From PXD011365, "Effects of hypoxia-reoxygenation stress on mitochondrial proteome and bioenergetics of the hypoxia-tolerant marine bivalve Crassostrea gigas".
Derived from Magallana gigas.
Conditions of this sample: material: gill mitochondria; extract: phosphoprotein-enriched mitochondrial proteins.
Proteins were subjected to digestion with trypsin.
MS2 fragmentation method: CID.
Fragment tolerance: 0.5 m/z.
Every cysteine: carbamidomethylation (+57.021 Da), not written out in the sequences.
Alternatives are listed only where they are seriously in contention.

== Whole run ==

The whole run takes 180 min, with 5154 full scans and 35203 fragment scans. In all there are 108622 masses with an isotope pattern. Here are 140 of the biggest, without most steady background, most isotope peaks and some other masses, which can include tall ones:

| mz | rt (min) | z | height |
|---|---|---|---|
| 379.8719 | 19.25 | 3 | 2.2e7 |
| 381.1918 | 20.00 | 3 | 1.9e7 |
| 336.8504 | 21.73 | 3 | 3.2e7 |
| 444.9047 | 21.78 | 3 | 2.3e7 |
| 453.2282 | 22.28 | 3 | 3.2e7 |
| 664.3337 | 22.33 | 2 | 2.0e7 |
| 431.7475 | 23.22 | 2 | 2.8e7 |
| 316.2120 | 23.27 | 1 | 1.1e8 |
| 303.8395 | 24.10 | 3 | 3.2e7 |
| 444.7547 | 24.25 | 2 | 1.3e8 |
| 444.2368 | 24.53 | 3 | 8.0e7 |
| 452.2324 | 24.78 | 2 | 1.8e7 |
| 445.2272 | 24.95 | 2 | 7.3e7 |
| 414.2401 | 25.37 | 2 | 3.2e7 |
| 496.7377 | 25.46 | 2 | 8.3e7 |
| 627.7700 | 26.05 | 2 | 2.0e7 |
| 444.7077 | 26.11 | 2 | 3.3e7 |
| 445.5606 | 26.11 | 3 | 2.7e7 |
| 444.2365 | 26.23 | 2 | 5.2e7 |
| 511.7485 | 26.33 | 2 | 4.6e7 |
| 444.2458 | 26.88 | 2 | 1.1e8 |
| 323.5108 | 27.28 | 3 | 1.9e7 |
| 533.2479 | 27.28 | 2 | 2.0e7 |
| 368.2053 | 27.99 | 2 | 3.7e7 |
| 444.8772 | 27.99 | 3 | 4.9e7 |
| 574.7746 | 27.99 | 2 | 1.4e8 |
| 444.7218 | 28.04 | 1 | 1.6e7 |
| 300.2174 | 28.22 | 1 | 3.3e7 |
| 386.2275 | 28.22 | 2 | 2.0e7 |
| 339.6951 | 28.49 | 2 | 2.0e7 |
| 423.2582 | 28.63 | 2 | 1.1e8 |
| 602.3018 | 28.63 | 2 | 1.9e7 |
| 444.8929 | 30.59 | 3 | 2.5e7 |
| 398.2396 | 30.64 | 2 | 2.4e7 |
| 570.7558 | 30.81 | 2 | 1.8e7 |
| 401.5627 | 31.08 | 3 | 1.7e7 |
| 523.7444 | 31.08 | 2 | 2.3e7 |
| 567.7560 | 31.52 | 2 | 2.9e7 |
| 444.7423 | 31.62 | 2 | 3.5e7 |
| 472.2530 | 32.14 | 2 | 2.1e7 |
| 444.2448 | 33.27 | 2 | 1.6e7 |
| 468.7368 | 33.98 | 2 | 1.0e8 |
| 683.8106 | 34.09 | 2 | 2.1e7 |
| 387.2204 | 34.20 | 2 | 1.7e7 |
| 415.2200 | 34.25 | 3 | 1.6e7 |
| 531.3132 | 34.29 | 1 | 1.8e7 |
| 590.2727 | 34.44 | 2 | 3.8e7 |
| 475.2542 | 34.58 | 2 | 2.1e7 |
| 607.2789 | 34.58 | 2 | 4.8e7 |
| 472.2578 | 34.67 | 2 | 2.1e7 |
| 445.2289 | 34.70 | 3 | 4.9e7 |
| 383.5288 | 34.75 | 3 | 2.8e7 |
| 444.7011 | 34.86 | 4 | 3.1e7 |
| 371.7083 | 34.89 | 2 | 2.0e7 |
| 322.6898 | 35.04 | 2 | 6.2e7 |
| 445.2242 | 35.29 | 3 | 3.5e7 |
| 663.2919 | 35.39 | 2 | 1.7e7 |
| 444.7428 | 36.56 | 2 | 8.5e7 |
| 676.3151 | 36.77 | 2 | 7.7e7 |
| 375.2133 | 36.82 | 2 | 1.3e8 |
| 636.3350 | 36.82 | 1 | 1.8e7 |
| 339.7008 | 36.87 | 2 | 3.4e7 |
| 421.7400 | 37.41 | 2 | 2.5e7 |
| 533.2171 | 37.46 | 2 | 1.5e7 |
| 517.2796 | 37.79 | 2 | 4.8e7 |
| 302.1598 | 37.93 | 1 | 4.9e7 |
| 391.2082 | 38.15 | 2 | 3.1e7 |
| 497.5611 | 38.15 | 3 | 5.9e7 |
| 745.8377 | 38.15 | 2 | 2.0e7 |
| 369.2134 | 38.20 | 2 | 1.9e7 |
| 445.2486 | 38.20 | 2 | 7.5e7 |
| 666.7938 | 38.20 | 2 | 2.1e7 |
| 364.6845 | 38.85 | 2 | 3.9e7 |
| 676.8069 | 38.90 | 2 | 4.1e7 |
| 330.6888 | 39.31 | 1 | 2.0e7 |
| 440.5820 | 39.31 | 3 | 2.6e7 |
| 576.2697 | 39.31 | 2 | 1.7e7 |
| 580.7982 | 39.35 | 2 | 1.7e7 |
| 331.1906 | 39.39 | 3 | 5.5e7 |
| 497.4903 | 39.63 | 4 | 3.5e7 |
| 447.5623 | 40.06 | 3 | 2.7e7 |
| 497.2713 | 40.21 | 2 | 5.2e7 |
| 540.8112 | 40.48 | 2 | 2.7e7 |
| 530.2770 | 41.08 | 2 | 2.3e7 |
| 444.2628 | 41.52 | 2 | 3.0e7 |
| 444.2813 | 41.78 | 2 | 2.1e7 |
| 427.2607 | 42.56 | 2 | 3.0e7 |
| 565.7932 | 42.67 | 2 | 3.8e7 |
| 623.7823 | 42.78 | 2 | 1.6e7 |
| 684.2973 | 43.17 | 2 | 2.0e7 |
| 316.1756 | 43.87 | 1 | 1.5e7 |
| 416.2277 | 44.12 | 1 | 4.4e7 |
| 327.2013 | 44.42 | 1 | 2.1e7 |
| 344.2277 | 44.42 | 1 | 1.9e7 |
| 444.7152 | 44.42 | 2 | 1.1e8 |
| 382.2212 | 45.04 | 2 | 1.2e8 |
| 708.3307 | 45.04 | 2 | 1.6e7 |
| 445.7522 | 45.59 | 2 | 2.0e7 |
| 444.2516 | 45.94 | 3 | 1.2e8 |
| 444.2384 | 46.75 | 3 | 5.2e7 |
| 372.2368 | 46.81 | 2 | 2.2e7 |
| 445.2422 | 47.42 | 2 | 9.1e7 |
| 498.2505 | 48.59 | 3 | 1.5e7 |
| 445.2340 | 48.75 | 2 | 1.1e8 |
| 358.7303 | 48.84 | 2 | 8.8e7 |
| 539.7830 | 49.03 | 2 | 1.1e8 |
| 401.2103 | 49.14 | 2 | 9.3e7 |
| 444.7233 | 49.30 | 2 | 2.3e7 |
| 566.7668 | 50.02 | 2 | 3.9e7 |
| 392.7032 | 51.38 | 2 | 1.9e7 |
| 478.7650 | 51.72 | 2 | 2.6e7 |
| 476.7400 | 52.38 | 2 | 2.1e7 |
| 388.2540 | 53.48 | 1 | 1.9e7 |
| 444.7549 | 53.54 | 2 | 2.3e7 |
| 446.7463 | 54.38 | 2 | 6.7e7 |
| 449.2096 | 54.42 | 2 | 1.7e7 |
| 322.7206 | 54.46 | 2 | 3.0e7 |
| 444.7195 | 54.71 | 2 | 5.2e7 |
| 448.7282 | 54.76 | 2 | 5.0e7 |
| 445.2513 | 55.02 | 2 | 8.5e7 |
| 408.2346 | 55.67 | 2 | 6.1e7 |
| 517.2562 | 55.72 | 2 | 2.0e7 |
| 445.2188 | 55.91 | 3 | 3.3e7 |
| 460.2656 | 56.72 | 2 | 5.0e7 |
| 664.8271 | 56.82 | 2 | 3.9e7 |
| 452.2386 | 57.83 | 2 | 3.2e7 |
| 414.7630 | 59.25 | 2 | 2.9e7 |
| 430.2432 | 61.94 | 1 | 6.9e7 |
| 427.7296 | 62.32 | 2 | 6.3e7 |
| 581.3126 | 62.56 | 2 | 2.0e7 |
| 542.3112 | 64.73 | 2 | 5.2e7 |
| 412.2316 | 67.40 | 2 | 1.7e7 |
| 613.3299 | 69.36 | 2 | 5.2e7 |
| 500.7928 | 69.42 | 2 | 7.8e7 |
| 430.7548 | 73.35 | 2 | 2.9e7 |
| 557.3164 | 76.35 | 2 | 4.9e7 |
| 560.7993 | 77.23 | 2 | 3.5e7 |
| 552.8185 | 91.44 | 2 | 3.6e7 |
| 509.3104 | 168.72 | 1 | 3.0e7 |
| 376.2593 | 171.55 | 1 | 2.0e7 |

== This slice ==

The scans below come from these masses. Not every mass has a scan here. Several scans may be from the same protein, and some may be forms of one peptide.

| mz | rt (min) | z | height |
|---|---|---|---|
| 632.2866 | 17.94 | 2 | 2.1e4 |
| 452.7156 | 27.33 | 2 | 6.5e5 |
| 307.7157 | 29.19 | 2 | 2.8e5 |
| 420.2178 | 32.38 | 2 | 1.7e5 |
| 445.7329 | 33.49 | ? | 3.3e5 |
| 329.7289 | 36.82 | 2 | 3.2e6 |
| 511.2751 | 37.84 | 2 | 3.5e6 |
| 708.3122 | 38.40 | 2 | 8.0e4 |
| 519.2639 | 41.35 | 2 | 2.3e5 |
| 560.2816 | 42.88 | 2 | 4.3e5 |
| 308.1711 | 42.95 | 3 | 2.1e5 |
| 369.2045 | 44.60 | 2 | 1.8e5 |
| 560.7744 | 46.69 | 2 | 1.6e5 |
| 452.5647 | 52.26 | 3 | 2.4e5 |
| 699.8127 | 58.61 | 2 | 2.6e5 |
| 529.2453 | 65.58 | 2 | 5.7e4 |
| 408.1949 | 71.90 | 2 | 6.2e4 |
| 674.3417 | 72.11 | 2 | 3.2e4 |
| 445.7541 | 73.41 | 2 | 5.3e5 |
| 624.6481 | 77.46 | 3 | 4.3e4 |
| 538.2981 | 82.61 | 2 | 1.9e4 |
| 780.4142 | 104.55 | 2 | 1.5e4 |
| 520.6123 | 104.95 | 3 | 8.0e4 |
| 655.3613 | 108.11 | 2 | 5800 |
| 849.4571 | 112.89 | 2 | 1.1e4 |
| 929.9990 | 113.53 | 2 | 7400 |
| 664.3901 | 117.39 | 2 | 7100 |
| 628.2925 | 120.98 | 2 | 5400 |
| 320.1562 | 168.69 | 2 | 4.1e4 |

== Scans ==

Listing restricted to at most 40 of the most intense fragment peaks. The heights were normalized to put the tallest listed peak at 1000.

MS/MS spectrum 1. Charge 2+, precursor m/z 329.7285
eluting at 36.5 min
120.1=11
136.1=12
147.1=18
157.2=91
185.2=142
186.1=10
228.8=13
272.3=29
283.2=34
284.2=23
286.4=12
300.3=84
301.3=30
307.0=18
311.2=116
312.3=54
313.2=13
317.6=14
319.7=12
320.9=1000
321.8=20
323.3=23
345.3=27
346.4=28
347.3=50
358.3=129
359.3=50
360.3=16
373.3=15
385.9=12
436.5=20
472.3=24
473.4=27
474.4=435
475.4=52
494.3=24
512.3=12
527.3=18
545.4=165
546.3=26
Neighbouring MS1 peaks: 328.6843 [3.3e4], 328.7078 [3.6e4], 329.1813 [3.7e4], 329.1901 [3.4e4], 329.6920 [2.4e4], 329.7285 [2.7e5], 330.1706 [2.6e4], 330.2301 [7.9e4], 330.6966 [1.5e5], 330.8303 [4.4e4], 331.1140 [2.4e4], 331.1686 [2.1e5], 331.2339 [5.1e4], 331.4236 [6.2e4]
Ion assignments: no ion series assigned
Best hit: no confident match

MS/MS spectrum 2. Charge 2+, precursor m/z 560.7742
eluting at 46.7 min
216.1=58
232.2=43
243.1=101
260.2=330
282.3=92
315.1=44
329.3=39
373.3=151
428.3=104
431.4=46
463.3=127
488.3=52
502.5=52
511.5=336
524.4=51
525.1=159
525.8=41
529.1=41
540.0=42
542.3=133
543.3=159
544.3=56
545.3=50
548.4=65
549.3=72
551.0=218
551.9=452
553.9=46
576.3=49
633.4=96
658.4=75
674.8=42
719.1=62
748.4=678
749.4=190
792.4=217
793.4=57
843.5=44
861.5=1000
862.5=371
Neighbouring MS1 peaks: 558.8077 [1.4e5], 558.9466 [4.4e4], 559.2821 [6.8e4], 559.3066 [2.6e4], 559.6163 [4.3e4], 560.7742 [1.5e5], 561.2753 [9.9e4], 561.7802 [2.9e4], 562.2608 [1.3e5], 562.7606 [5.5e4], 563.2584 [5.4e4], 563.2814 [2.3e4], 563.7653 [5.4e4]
Ion assignments: 463.3: y4+, 576.3: y5+ +I, 633.4: y6+ +G, 748.4: y7+ +N(+0.98), 861.5: y8+ +L, 431.4: y8++, 511.5: y9++ +C, 260.2: b2+ +VC, 373.3: b3+ +L, 488.3: b4+ +N(+0.98), 545.3: b5+ +G, 658.4: b6+ +I, 843.5: y8-H2O+, 243.1: b2-NH3+, 232.2: a2+, 551.9: parent-H2O++, 749.4: y7+ isotope, 862.5: y8+ isotope
Best hit: VCLN(+0.98)GINSSR
Assignment confidence: confident

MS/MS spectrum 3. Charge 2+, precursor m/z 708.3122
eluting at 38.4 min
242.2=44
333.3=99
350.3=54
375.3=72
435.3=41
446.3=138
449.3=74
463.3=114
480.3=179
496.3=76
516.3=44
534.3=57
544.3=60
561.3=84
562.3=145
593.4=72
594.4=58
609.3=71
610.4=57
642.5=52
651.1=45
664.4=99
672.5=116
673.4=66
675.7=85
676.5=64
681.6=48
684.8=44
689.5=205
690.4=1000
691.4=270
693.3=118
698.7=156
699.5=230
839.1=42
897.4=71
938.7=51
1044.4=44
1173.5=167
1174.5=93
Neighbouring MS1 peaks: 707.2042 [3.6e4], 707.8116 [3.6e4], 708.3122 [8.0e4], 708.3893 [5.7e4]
Ion assignments: 693.3: y6+, 897.4: y8+ +GF, 449.3: y8++, 1044.4: y9+ +M(+15.99), 1173.5: y10+ +E, 242.2: b2+ +LQ, 698.7: parent-H2O++, 1174.5: y10+ isotope
Best hit: LQEM(+15.99)GFSENESK as its M+1 isotope
Assignment confidence: confident

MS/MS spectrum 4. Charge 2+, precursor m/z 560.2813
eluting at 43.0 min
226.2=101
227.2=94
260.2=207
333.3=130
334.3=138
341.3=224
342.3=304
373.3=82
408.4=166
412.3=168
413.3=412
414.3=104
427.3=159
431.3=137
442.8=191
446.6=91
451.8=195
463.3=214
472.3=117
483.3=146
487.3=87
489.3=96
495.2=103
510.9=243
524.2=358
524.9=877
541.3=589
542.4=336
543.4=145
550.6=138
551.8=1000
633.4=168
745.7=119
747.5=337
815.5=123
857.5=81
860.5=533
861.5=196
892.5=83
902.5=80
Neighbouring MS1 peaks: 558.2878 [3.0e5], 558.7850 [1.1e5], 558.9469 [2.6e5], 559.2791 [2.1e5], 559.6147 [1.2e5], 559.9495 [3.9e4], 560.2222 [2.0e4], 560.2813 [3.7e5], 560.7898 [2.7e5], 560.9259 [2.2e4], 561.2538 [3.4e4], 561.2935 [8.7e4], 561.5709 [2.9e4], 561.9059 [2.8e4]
Compared with scan 2, this peptide measures about 0.99 Da lighter. Recurring here: scan 2's b2+, b3+, y4+ and y6+.
Ion assignments: 463.3: y4+, 633.4: y6+ +GI, 747.5: y7+ +N, 860.5: y8+ +L, 510.9: y9++ +C, 260.2: b2+ +VC, 373.3: b3+ +L, 487.3: b4+ +N, 551.8: parent-H2O++, 861.5: y8+ isotope
Best hit: VCLNGINSSR
Assignment confidence: confident

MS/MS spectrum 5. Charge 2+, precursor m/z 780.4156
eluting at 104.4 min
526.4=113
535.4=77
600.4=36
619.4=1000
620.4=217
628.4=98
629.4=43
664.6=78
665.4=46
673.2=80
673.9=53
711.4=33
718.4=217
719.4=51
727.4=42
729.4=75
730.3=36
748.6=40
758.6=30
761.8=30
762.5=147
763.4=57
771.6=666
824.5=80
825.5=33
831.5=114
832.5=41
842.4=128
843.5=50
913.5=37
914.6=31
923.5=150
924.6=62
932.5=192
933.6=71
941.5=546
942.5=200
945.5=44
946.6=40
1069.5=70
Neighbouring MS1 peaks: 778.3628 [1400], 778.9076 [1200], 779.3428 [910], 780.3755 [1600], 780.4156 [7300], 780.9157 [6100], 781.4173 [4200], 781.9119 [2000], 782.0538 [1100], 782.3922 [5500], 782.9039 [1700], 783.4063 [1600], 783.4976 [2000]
Ion assignments: 619.4: y5+, 718.4: y6+ +V, 831.5: y7+ +L, 932.5: y8+ +T, 1069.5: y9+ +H, 535.4: y9++, 628.4: b5+, 729.4: b6+ +T, 842.4: b7+ +L, 941.5: b8+ +V, 526.4: y9-H2O++, 711.4: b6-H2O+, 824.5: b7-H2O+, 923.5: b8-H2O+, 913.5: a8+, 771.6: parent-H2O++, 620.4: y5+ isotope, 629.4: b5+ isotope, 719.4: y6+ isotope, 730.3: b6+ isotope, 825.5: b7-H2O+ isotope, 832.5: y7+ isotope, 843.5: b7+ isotope, 924.6: b8-H2O+ isotope, 933.6: y8+ isotope, 942.5: b8+ isotope
Best hit: VDLYHTLVPPSYR
Assignment confidence: confident

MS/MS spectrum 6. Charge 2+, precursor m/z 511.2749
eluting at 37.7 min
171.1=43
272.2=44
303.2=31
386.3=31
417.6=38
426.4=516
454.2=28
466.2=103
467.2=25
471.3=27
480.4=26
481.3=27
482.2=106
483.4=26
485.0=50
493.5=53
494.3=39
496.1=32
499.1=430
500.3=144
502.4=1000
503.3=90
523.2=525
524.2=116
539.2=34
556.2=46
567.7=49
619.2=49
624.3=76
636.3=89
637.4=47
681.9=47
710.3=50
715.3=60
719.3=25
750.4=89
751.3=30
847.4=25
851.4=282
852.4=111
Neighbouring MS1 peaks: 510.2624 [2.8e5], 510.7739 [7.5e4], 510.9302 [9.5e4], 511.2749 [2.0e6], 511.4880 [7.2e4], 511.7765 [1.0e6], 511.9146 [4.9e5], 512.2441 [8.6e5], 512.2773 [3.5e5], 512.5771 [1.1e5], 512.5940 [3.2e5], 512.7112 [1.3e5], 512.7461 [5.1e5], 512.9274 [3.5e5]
Ion assignments: 303.2: y2+ +QR, 466.2: y3+ +Y, 523.2: y4+ +G, 636.3: y5+ +L, 750.4: y6+ +N, 851.4: y7+ +T, 426.4: y7++, 171.1: b2+ +AV, 272.2: b3+ +T, 386.3: b4+ +N, 499.1: b5+ +L, 556.2: b6+ +G, 719.3: b7+ +Y, 847.4: b8+ +Q, 481.3: b5-H2O+, 482.2: b5-NH3+, 539.2: b6-NH3+, 471.3: a5+, 502.4: parent-H2O++, 467.2: y3+ isotope, 483.4: b5-NH3+ isotope, 500.3: b5+ isotope, 524.2: y4+ isotope, 637.4: y5+ isotope, 751.3: y6+ isotope, 852.4: y7+ isotope
Best hit: AVTNLGYQR
Assignment confidence: confident

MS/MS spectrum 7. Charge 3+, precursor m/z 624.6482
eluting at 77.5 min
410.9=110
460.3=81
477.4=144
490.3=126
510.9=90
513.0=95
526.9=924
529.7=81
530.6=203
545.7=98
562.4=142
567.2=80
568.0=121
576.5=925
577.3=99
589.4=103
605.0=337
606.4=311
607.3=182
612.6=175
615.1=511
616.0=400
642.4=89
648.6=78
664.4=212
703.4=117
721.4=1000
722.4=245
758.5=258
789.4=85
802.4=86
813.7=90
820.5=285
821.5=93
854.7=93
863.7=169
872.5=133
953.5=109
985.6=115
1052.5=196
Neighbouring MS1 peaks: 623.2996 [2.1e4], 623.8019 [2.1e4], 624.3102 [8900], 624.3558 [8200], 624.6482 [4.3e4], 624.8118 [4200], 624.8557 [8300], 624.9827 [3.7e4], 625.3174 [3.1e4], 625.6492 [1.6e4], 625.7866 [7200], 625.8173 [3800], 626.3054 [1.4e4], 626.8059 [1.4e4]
Ion assignments: 490.3: y4+, 577.3: y5+ +S, 664.4: y6+ +S, 721.4: y7+ +G, 820.5: y8+ +V, 410.9: y8++, 460.3: y9++ +V, 953.5: b9+, 477.4: b9++, 1052.5: b10+ +V, 526.9: b10++, 576.5: b11++ +V, 605.0: b12++ +G, 648.6: b13++ +S, 863.7: b17++, 703.4: y7-H2O+, 802.4: y8-H2O+, 722.4: y7+ isotope
Best hit: VMNGHVPFAVVGSSDEVK
Assignment confidence: confident

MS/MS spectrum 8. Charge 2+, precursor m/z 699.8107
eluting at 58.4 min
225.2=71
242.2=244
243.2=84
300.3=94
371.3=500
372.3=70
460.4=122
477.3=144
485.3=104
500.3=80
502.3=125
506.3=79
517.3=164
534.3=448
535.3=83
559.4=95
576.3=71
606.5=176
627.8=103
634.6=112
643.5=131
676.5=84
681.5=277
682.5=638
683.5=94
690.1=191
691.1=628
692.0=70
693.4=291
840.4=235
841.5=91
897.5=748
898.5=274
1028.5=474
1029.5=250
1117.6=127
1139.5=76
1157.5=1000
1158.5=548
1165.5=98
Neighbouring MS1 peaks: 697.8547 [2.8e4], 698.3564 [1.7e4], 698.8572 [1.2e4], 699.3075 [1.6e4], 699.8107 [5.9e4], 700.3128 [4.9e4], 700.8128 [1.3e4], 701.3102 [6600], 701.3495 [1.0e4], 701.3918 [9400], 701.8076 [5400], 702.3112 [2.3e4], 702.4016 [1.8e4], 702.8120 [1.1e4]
Ion assignments: 477.3: y4+, 693.4: y6+ +SE, 840.4: y7+ +F, 897.5: y8+ +G, 1028.5: y9+ +M, 1157.5: y10+ +E, 643.5: y11++ +Q, 242.2: b2+ +LQ, 371.3: b3+ +E, 502.3: b4+ +M, 559.4: b5+ +G, 1165.5: b10+, 460.4: y4-NH3+, 1139.5: y10-H2O+, 225.2: b2-NH3+, 485.3: b4-NH3+, 691.1: parent-H2O++, 372.3: b3+ isotope, 841.5: y7+ isotope, 898.5: y8+ isotope, 1029.5: y9+ isotope, 1158.5: y10+ isotope
Best hit: LQEMGFSENESK
Assignment confidence: confident

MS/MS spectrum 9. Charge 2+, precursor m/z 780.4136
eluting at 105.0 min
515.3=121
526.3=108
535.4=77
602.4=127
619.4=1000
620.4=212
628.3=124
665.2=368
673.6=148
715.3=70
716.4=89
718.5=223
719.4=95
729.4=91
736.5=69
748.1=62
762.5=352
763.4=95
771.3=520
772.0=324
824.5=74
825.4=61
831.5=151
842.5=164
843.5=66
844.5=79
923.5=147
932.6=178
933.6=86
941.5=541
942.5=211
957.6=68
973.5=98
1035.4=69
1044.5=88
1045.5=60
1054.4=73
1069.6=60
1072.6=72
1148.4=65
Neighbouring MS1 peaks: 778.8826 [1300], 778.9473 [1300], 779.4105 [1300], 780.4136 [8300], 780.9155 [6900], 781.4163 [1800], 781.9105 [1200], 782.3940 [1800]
Same precursor as scan 5. Recurring here: that scan's b7+, b8+, y5+, y6+, y7+, y8+, y9+ and y9++.
Ion assignments: 619.4: y5+, 718.5: y6+ +V, 831.5: y7+ +L, 932.6: y8+ +T, 1069.6: y9+ +H, 535.4: y9++, 673.6: y11++ +LY, 628.3: b5+, 729.4: b6+ +T, 842.5: b7+ +L, 941.5: b8+ +V, 602.4: y5-NH3+, 526.3: y9-H2O++, 824.5: b7-H2O+, 923.5: b8-H2O+, 771.3: parent-H2O++, 620.4: y5+ isotope, 719.4: y6+ isotope, 843.5: b7+ isotope, 933.6: y8+ isotope, 942.5: b8+ isotope
Best hit: VDLYHTLVPPSYR
Assignment confidence: confident

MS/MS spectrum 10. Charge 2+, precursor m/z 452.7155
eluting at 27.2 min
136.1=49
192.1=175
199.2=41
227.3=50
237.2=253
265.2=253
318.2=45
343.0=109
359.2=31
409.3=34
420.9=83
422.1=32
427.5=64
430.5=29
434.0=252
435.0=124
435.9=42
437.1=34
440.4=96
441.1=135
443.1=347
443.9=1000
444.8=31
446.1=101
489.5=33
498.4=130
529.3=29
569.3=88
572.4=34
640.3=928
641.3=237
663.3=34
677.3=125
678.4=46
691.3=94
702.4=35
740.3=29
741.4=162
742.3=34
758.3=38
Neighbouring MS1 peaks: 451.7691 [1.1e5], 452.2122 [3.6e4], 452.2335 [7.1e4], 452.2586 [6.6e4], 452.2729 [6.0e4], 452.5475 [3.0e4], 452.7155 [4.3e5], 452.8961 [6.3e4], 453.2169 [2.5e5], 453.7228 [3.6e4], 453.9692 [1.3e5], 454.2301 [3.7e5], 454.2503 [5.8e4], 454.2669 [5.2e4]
Ion assignments: 409.3: y3+ +YVK, 569.3: y4+ +C, 640.3: y5+ +A, 741.4: y6+ +T, 265.2: b2+ +YT, 758.3: b6+, 318.2: b3-H2O+, 740.3: b6-H2O+, 237.2: a2+, 443.9: parent-H2O++, 742.3: y6+ isotope
Best hit: YTACYVK
Assignment confidence: fairly confident

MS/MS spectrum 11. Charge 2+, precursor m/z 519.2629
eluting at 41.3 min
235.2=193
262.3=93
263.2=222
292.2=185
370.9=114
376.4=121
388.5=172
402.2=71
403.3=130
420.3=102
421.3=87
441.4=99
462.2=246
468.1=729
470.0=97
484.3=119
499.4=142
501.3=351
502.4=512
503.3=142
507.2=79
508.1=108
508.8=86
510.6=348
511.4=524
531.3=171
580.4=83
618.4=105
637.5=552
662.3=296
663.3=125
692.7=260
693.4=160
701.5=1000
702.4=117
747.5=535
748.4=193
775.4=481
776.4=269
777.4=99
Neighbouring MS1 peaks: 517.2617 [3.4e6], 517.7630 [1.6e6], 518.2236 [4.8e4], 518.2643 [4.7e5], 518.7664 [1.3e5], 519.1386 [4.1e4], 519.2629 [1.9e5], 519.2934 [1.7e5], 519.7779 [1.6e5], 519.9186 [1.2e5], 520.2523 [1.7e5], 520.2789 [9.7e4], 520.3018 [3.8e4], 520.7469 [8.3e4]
Ion assignments: 403.3: y3+ +NNR, 531.3: y4+ +Q, 662.3: y5+ +M, 775.4: y6+ +L, 388.5: y6++, 470.0: y7++ +Y, 263.2: b2+ +VY, 376.4: b3+ +L, 507.2: b4+ +M, 235.2: a2+, 510.6: parent-H2O++, 663.3: y5+ isotope, 776.4: y6+ isotope
Best hit: VYLMQNNR
Assignment confidence: confident

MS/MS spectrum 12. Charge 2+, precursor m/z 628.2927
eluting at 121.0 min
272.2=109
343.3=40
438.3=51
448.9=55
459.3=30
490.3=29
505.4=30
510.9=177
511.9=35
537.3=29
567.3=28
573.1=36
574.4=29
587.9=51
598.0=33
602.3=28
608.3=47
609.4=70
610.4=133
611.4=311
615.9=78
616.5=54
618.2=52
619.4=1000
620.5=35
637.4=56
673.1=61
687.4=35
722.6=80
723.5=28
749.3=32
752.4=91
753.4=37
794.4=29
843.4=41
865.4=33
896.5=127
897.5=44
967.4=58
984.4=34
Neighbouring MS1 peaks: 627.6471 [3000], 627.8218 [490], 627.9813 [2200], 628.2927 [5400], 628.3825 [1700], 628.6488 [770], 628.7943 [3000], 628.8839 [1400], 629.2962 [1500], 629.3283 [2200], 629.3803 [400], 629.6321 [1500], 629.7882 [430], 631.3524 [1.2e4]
Ion assignments: 272.2: y2+ +PR, 343.3: y3+ +A, 490.3: y4+ +F, 637.4: y5+ +M(+15.99), 752.4: y6+ +D, 865.4: y7+ +L, 984.4: b8+, 602.3: b5-NH3+, 749.3: b6-NH3+, 896.5: b7-NH3+, 967.4: b8-NH3+, 619.4: parent-H2O++, 753.4: y6+ isotope, 897.5: b7-NH3+ isotope
Best hit: QDFLDM(+15.99)FAPR
Assignment confidence: confident

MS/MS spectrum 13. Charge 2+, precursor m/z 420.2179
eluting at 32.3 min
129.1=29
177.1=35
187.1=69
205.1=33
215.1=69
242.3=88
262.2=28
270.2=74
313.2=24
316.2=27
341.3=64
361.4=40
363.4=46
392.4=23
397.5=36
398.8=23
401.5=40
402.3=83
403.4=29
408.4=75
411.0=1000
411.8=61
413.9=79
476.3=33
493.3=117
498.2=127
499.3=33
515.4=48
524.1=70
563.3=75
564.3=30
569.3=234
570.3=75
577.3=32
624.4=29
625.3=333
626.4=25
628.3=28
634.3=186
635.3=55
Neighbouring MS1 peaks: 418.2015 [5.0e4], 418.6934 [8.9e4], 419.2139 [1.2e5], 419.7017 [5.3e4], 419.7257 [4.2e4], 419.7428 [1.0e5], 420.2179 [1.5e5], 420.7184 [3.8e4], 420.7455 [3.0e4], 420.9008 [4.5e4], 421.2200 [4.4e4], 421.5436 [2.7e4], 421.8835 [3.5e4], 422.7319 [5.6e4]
Ion assignments: 262.2: y2+ +SR, 361.4: y3+ +V, 524.1: y4+ +Y, 625.3: y5+ +T, 215.1: b2+ +DV, 316.2: b3+ +T, 187.1: a2+, 411.0: parent-H2O++, 626.4: y5+ isotope
Best hit: DVTYVSR
Assignment confidence: tentative

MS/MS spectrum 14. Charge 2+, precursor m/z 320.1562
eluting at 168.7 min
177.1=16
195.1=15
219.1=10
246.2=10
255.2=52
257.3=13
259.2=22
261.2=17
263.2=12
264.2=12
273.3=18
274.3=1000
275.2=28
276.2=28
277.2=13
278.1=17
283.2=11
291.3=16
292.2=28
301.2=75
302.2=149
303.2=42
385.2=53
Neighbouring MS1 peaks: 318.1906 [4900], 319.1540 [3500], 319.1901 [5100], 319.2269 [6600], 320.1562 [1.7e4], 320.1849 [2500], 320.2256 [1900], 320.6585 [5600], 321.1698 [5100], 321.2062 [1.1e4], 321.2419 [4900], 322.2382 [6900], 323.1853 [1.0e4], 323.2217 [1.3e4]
Ion assignments: no ion series assigned
Best hit: unassigned

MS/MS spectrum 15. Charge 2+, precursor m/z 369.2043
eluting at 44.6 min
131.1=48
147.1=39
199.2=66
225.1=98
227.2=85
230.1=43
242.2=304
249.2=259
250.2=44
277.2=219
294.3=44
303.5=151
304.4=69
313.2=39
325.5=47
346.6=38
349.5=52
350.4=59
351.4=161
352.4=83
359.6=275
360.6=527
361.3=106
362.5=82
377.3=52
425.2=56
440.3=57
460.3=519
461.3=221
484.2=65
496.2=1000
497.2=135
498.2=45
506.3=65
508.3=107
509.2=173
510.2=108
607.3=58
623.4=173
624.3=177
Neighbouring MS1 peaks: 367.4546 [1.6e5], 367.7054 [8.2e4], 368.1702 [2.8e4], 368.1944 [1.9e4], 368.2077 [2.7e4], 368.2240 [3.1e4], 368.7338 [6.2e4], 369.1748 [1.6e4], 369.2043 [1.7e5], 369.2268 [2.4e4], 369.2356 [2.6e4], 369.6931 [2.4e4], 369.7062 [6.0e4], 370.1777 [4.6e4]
Ion assignments: 147.1: y1+ +K, 425.2: y3+ +FM, 496.2: y4+ +A, 242.2: b3+ +AGL, 313.2: b4+ +A, 460.3: b5+ +F, 360.6: parent-H2O++, 461.3: b5+ isotope, 497.2: y4+ isotope
Best hit: AGLAFMK
Assignment confidence: leaning

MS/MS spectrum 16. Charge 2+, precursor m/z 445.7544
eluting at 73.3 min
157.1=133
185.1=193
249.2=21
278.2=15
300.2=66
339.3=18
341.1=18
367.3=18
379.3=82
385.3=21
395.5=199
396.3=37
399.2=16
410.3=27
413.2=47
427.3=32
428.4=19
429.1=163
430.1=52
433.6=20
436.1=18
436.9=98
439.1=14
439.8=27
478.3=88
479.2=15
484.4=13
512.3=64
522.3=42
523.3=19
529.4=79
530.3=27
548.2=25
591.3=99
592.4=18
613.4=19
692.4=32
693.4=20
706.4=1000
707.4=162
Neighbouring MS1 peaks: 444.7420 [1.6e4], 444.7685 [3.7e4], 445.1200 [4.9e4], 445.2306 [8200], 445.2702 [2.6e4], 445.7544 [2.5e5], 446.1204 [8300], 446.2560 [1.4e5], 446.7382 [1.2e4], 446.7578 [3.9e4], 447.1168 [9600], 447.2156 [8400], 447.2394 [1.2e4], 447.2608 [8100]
Ion assignments: 278.2: y2+ +MK, 379.3: y3+ +T, 478.3: y4+ +V, 591.3: y5+ +L, 706.4: y6+ +D, 410.3: y7++ +L, 185.1: b2+ +AL, 300.2: b3+ +D, 413.2: b4+ +L, 512.3: b5+ +V, 613.4: b6+ +T, 157.1: a2+, 385.3: a4+, 436.9: parent-H2O++, 479.2: y4+ isotope, 592.4: y5+ isotope, 707.4: y6+ isotope
Best hit: ALDLVTMK
Assignment confidence: confident

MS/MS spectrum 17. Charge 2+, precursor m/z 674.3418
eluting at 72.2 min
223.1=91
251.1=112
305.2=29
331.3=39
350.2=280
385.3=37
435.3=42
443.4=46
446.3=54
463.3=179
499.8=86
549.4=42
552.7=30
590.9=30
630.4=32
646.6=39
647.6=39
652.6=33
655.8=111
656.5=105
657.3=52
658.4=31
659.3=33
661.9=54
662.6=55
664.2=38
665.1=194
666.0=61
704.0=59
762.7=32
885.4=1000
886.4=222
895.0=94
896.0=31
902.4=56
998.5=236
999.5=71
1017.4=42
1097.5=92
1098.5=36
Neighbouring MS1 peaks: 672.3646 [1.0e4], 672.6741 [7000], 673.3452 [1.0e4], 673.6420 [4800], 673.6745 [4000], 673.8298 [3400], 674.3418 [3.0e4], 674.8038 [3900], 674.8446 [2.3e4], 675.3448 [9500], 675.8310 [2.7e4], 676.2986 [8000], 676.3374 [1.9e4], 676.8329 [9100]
Ion assignments: 331.3: y3+ +PSK, 446.3: y4+ +D, 659.3: y6+ +NV, 885.4: y8+ +PE, 443.4: y8++, 998.5: y9+ +L, 499.8: y9++, 1097.5: y10+ +V, 549.4: y10++, 251.1: b2+ +SY, 350.2: b3+ +V, 463.3: b4+ +L, 902.4: b8+, 1017.4: b9+ +D, 223.1: a2+, 435.3: a4+, 665.1: parent-H2O++, 886.4: y8+ isotope, 1098.5: y10+ isotope
Best hit: SYVLPENVDPSK
Assignment confidence: confident

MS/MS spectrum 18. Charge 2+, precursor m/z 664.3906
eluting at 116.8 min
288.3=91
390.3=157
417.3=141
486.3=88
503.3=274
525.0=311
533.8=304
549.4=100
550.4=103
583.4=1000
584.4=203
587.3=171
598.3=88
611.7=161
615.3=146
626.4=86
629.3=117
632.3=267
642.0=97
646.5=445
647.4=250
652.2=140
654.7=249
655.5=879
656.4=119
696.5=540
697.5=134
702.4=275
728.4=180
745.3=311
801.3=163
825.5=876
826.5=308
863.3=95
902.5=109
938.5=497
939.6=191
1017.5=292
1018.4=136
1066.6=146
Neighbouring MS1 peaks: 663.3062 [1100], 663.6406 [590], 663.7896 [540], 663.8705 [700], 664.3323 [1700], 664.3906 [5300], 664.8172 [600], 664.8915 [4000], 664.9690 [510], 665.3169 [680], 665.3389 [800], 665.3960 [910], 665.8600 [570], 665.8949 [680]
Ion assignments: 288.3: y2+ +LR, 583.4: y5+ +PVV, 696.5: y6+ +L, 825.5: y7+ +E, 938.5: y8+ +L, 1066.6: y9+ +Q, 533.8: y9++, 390.3: b3+ +FNQ, 503.3: b4+ +L, 632.3: b5+ +E, 745.3: b6+ +L, 525.0: y9-H2O++, 615.3: b5-NH3+, 728.4: b6-NH3+, 486.3: y4+ or b4-NH3+, 655.5: parent-H2O++, 584.4: y5+ isotope, 697.5: y6+ isotope, 826.5: y7+ isotope, 939.6: y8+ isotope
Best hit: FNQLELPVVLR
Assignment confidence: confident

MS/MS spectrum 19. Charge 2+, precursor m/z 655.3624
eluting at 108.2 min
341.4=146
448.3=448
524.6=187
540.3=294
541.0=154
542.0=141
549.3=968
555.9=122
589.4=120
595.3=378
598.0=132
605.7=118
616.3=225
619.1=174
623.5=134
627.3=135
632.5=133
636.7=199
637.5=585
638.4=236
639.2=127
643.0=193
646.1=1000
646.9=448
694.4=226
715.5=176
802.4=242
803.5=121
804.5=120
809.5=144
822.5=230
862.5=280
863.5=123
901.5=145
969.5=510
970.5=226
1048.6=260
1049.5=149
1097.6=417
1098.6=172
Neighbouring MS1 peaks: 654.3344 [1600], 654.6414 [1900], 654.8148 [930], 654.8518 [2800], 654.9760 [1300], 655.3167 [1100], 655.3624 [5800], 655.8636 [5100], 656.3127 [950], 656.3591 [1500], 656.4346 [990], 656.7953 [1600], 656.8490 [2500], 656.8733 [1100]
Ion assignments: 448.3: y4+, 595.3: y5+ +F, 694.4: y6+ +V, 822.5: y7+ +Q, 969.5: y8+ +F, 1097.6: y9+ +Q, 549.3: y9++, 341.4: b3+ +VIQ, 616.3: b5+ +FQ, 715.5: b6+ +V, 862.5: b7+ +F, 1048.6: b9+ +SV, 646.1: parent-H2O++, 863.5: b7+ isotope, 970.5: y8+ isotope, 1049.5: b9+ isotope, 1098.6: y9+ isotope
Best hit: VIQFQVFSVDK
Assignment confidence: confident

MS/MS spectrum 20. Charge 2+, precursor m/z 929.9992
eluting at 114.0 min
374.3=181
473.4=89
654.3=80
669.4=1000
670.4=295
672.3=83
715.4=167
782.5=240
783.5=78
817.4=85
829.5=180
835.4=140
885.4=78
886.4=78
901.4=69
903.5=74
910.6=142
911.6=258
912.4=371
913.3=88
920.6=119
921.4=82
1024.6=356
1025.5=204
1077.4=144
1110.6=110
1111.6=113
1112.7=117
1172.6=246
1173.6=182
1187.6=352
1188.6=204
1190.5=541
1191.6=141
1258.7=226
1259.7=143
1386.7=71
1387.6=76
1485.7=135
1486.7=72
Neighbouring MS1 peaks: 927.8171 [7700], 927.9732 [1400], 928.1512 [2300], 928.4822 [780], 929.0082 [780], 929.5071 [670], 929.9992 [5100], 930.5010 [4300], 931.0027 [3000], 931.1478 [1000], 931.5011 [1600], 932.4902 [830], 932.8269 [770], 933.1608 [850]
Ion assignments: 374.3: y3+ +NIK, 473.4: y4+ +V, 669.4: y6+ +PV, 782.5: y7+ +L, 910.6: y8+ +Q, 1024.6: y9+ +N, 1187.6: y10+ +Y, 1258.7: y11+ +A, 672.3: b7+, 835.4: b8+ +Y, 1077.4: b10+ +NQ, 1190.5: b11+ +L, 1386.7: b13+ +PV, 1485.7: b14+ +V, 654.3: b7-H2O+, 817.4: b8-H2O+, 1172.6: b11-H2O+, 670.4: y6+ isotope, 783.5: y7+ isotope, 1025.5: y9+ isotope, 1173.6: b11-H2O+ isotope, 1188.6: y10+ isotope, 1191.6: b11+ isotope, 1259.7: y11+ isotope, 1387.6: b13+ isotope, 1486.7: b14+ isotope
Best hit: LDVDGTAYNQLPVVNIK
Assignment confidence: confident

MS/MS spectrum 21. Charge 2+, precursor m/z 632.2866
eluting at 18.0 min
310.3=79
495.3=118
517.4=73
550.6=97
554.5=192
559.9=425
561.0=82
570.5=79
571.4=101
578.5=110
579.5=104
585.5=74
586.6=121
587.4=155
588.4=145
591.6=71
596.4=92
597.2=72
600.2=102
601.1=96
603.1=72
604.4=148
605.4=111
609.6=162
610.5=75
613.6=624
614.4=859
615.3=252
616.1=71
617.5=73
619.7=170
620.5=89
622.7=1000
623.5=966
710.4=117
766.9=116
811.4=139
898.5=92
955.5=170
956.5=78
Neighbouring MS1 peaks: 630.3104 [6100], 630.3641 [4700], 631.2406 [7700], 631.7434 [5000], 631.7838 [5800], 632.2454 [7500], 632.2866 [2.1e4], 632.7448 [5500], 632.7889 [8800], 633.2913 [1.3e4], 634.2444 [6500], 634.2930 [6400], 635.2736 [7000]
Ion assignments: no ion series assigned
Best hit: none found

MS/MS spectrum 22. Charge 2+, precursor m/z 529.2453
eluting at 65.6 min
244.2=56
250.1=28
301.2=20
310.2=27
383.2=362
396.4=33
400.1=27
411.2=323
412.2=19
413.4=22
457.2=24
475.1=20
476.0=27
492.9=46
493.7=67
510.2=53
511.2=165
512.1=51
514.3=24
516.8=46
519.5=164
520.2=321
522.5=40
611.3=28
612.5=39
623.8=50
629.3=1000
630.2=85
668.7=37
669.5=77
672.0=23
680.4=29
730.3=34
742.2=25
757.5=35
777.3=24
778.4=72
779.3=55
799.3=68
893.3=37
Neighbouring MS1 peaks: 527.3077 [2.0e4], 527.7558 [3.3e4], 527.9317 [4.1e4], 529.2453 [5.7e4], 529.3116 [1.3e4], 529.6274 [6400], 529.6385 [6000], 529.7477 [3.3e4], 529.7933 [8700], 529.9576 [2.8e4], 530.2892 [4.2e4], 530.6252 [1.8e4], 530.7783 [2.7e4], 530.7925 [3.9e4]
Ion assignments: no ion series assigned
Best hit: no reliable match

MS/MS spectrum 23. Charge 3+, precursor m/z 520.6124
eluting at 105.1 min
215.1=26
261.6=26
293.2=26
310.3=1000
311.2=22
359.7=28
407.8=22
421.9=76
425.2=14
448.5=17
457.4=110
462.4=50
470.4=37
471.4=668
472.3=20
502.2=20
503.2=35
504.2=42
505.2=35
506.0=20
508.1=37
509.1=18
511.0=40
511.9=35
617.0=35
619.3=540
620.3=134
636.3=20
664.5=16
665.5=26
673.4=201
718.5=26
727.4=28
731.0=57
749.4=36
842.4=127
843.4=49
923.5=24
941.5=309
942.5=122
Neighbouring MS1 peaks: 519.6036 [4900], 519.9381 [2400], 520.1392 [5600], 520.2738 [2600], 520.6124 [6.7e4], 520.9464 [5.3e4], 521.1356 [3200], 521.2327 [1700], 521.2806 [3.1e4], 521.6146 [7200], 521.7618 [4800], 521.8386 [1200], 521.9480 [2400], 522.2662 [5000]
The same neutral mass as scan 5, at another charge. The peaks in common include scan 5's b7+, b8+, y5+ and y6+.
Ion assignments: 425.2: y3+ +SYR, 261.6: y4++ +P, 619.3: y5+ +P, 310.3: y5++, 718.5: y6+ +V, 359.7: y6++, 617.0: y10++, 673.4: y11++ +L, 731.0: y12++ +D, 215.1: b2+ +VD, 842.4: b7+, 421.9: b7++, 941.5: b8+ +V, 471.4: b8++, 504.2: y4-H2O+, 923.5: b8-H2O+, 620.3: y5+ isotope, 843.4: b7+ isotope, 942.5: b8+ isotope
Best hit: VDLYHTLVPPSYR
Assignment confidence: confident

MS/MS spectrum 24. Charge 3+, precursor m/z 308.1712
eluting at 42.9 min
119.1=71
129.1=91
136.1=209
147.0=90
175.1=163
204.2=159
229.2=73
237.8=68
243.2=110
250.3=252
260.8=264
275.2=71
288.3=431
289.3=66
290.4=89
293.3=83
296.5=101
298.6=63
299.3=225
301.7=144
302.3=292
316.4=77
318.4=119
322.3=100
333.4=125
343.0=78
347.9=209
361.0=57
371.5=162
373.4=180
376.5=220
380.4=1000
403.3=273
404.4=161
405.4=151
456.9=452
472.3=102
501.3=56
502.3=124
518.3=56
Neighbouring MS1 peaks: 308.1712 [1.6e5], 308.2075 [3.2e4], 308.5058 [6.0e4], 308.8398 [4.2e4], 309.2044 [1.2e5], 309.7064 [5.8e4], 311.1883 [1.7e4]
Ion assignments: 175.1: y1+ +R, 288.3: y2+ +I, 403.3: y3+ +D, 518.3: y4+ +D, 316.4: y5++ +I, 380.4: y6++ +K, 260.8: b4++, 318.4: b5++ +D, 501.3: y4-NH3+, 275.2: b2-NH3+, 302.3: parent-H2O+++, 136.1: imm(Y)
Best hit: YKIDDIR
Assignment confidence: confident

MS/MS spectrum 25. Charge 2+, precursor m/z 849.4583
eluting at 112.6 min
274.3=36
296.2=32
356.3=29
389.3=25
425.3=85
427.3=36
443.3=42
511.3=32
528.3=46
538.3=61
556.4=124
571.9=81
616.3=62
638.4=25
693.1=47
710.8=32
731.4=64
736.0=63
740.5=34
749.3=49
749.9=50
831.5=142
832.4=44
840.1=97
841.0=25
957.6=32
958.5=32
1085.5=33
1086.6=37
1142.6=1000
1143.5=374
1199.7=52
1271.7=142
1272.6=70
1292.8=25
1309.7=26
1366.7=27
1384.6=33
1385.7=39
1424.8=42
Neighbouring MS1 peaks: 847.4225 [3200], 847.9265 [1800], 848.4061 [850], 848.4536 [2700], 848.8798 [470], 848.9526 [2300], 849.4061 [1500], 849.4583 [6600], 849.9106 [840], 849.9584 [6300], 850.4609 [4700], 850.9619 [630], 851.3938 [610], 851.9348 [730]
Ion assignments: 274.3: y2+ +VR, 389.3: y3+ +D, 616.3: y5+ +QV, 731.4: y6+ +D, 958.5: y8+ +NL, 1142.6: y10+ +PS, 571.9: y10++, 1271.7: y11+ +E, 1384.6: y12+ +L, 693.1: y12++, 749.3: y13++ +L, 427.3: b4+, 556.4: b5+ +E, 1309.7: b12+, 1424.8: b13+ +D, 1366.7: y12-H2O+, 296.2: b3-H2O+, 538.3: b5-H2O+, 528.3: a5+, 840.1: parent-H2O++, 1143.5: y10+ isotope, 1272.6: y11+ isotope
Best hit: LSLLEPSNLDQVDVR
Assignment confidence: confident

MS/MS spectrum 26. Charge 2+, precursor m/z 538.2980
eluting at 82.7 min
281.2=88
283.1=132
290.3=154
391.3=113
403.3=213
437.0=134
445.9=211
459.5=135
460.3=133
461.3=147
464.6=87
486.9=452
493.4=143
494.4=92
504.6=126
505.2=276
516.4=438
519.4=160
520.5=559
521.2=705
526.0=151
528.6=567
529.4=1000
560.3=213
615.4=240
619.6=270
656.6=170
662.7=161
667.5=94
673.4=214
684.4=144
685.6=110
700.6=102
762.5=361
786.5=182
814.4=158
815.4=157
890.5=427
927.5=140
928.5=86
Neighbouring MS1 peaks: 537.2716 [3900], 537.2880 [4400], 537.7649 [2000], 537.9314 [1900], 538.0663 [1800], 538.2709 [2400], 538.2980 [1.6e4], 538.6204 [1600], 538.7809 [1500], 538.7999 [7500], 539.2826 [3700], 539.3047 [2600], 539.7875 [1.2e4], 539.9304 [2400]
Ion assignments: 290.3: y2+ +DR, 403.3: y3+ +L, 516.4: y4+ +L, 615.4: y5+ +V, 762.5: y6+ +F, 890.5: y7+ +Q, 445.9: y7++, 461.3: b4+, 560.3: b5+ +V, 673.4: b6+ +L, 786.5: b7+ +L, 529.4: parent-H2O++
Best hit: GQQFVLLDR
Assignment confidence: confident

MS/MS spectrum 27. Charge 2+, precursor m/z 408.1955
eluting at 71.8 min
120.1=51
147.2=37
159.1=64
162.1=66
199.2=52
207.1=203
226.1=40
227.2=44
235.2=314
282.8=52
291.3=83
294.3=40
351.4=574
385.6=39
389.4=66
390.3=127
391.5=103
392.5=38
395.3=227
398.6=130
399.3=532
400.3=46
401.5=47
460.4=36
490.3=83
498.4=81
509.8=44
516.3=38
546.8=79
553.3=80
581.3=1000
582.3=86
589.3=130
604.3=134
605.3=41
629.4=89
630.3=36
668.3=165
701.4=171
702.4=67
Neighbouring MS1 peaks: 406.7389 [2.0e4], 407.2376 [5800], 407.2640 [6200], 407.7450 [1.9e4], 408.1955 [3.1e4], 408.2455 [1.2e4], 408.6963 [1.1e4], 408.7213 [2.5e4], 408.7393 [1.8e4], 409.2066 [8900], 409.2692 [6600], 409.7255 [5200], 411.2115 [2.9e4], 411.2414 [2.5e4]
Ion assignments: no ion series assigned
Best hit: unidentified

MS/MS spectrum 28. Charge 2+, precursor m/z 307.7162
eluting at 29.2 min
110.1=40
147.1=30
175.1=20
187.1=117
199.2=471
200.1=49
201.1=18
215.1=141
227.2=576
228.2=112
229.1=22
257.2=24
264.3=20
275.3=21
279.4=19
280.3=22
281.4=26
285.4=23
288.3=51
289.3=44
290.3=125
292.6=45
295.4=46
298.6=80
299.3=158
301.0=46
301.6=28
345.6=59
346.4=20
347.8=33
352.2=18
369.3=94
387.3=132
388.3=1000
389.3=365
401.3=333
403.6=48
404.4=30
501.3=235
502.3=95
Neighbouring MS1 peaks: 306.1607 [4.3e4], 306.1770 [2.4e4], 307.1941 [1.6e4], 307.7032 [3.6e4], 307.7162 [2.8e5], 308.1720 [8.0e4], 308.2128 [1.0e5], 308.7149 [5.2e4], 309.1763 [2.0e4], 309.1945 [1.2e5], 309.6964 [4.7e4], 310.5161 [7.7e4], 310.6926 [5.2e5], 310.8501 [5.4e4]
Ion assignments: no ion series assigned
Best hit: unknown

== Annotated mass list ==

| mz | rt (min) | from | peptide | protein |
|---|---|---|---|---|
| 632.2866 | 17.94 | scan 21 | unassigned | - |
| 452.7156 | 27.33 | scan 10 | YTACYVK | Uncharacterized protein (A0A8W8KEI9) |
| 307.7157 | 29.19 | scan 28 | unassigned | - |
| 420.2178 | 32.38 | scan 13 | DVTYVSR (only a guess) | VWFA domain-containing protein (A0A8W8J3A4), if the peptide is right |
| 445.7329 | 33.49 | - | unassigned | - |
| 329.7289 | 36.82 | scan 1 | unassigned | - |
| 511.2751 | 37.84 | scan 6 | AVTNLGYQR | UPF0451 protein C17orf61-like protein (K1PKR2) |
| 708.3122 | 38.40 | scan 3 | LQEM(+15.99)GFSENESK as its M+1 isotope | Septin (K1QND2) |
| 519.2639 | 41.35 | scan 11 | VYLMQNNR | C2 domain-containing protein (A0A8W8J8C0) |
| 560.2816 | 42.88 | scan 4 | VCLNGINSSR | 28S ribosomal protein S11, mitochondrial (A0A8W8HLG9) |
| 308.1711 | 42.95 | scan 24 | YKIDDIR | phenylalanine--tRNA ligase (K1PWP4) |
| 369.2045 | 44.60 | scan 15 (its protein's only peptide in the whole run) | AGLAFMK (uncertain) | Exocyst complex component 2 (K1QJP7), if the peptide is right (rests on one peptide) |
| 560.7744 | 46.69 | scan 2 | VCLN(+0.98)GINSSR | 28S ribosomal protein S11, mitochondrial (A0A8W8HLG9) |
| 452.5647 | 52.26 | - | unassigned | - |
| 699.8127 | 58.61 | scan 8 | LQEMGFSENESK | Septin (K1QND2) |
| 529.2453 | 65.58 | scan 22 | unassigned | - |
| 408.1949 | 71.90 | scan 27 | unassigned | - |
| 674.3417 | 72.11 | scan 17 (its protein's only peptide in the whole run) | SYVLPENVDPSK | Protein lethal(2)essential for life (K1RFF7) (rests on one peptide) |
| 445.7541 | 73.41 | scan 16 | ALDLVTMK | Septin (K1QND2) |
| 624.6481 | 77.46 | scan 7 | VMNGHVPFAVVGSSDEVK | Septin (K1QND2) |
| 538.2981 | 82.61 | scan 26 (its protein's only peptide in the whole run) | GQQFVLLDR | Serine/threonine-protein kinase 11-interacting protein (A0A8W8N877) (rests on one peptide) |
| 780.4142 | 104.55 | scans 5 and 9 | VDLYHTLVPPSYR | Protein NATD1 (A0A8W8M4A5) |
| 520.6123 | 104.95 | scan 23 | VDLYHTLVPPSYR | Protein NATD1 (A0A8W8M4A5) |
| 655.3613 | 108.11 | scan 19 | VIQFQVFSVDK | C2 domain-containing protein (A0A8W8J8C0) |
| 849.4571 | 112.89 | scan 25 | LSLLEPSNLDQVDVR | Dynactin subunit 2 (A0A8W8MFQ6) |
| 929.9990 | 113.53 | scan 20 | LDVDGTAYNQLPVVNIK | 28S ribosomal protein S11, mitochondrial (A0A8W8HLG9) |
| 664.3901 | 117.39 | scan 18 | FNQLELPVVLR | Phosphatidylserine decarboxylase proenzyme, mitochondrial (A0A8W8K9I6) |
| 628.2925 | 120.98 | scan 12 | QDFLDM(+15.99)FAPR | Paxillin (K1QUU3) |
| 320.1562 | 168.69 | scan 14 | unassigned | - |

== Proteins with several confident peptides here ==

- Scans 2, 4 and 20: 2 peptides of 28S ribosomal protein S11, mitochondrial (A0A8W8HLG9, Magallana gigas). These scans cover residues 64-80 and 140-149 of its 185 residues.
- Scans 3, 7, 8 and 16: 3 peptides of Septin (CGI_10022558, K1QND2, Magallana gigas). These scans cover residues 227-234, 291-308 and 366-377 of its 475 residues.
- Scans 11 and 19: 2 peptides of C2 domain-containing protein (A0A8W8J8C0, Magallana gigas). These scans cover residues 222-232 and 313-320 of its 470 residues.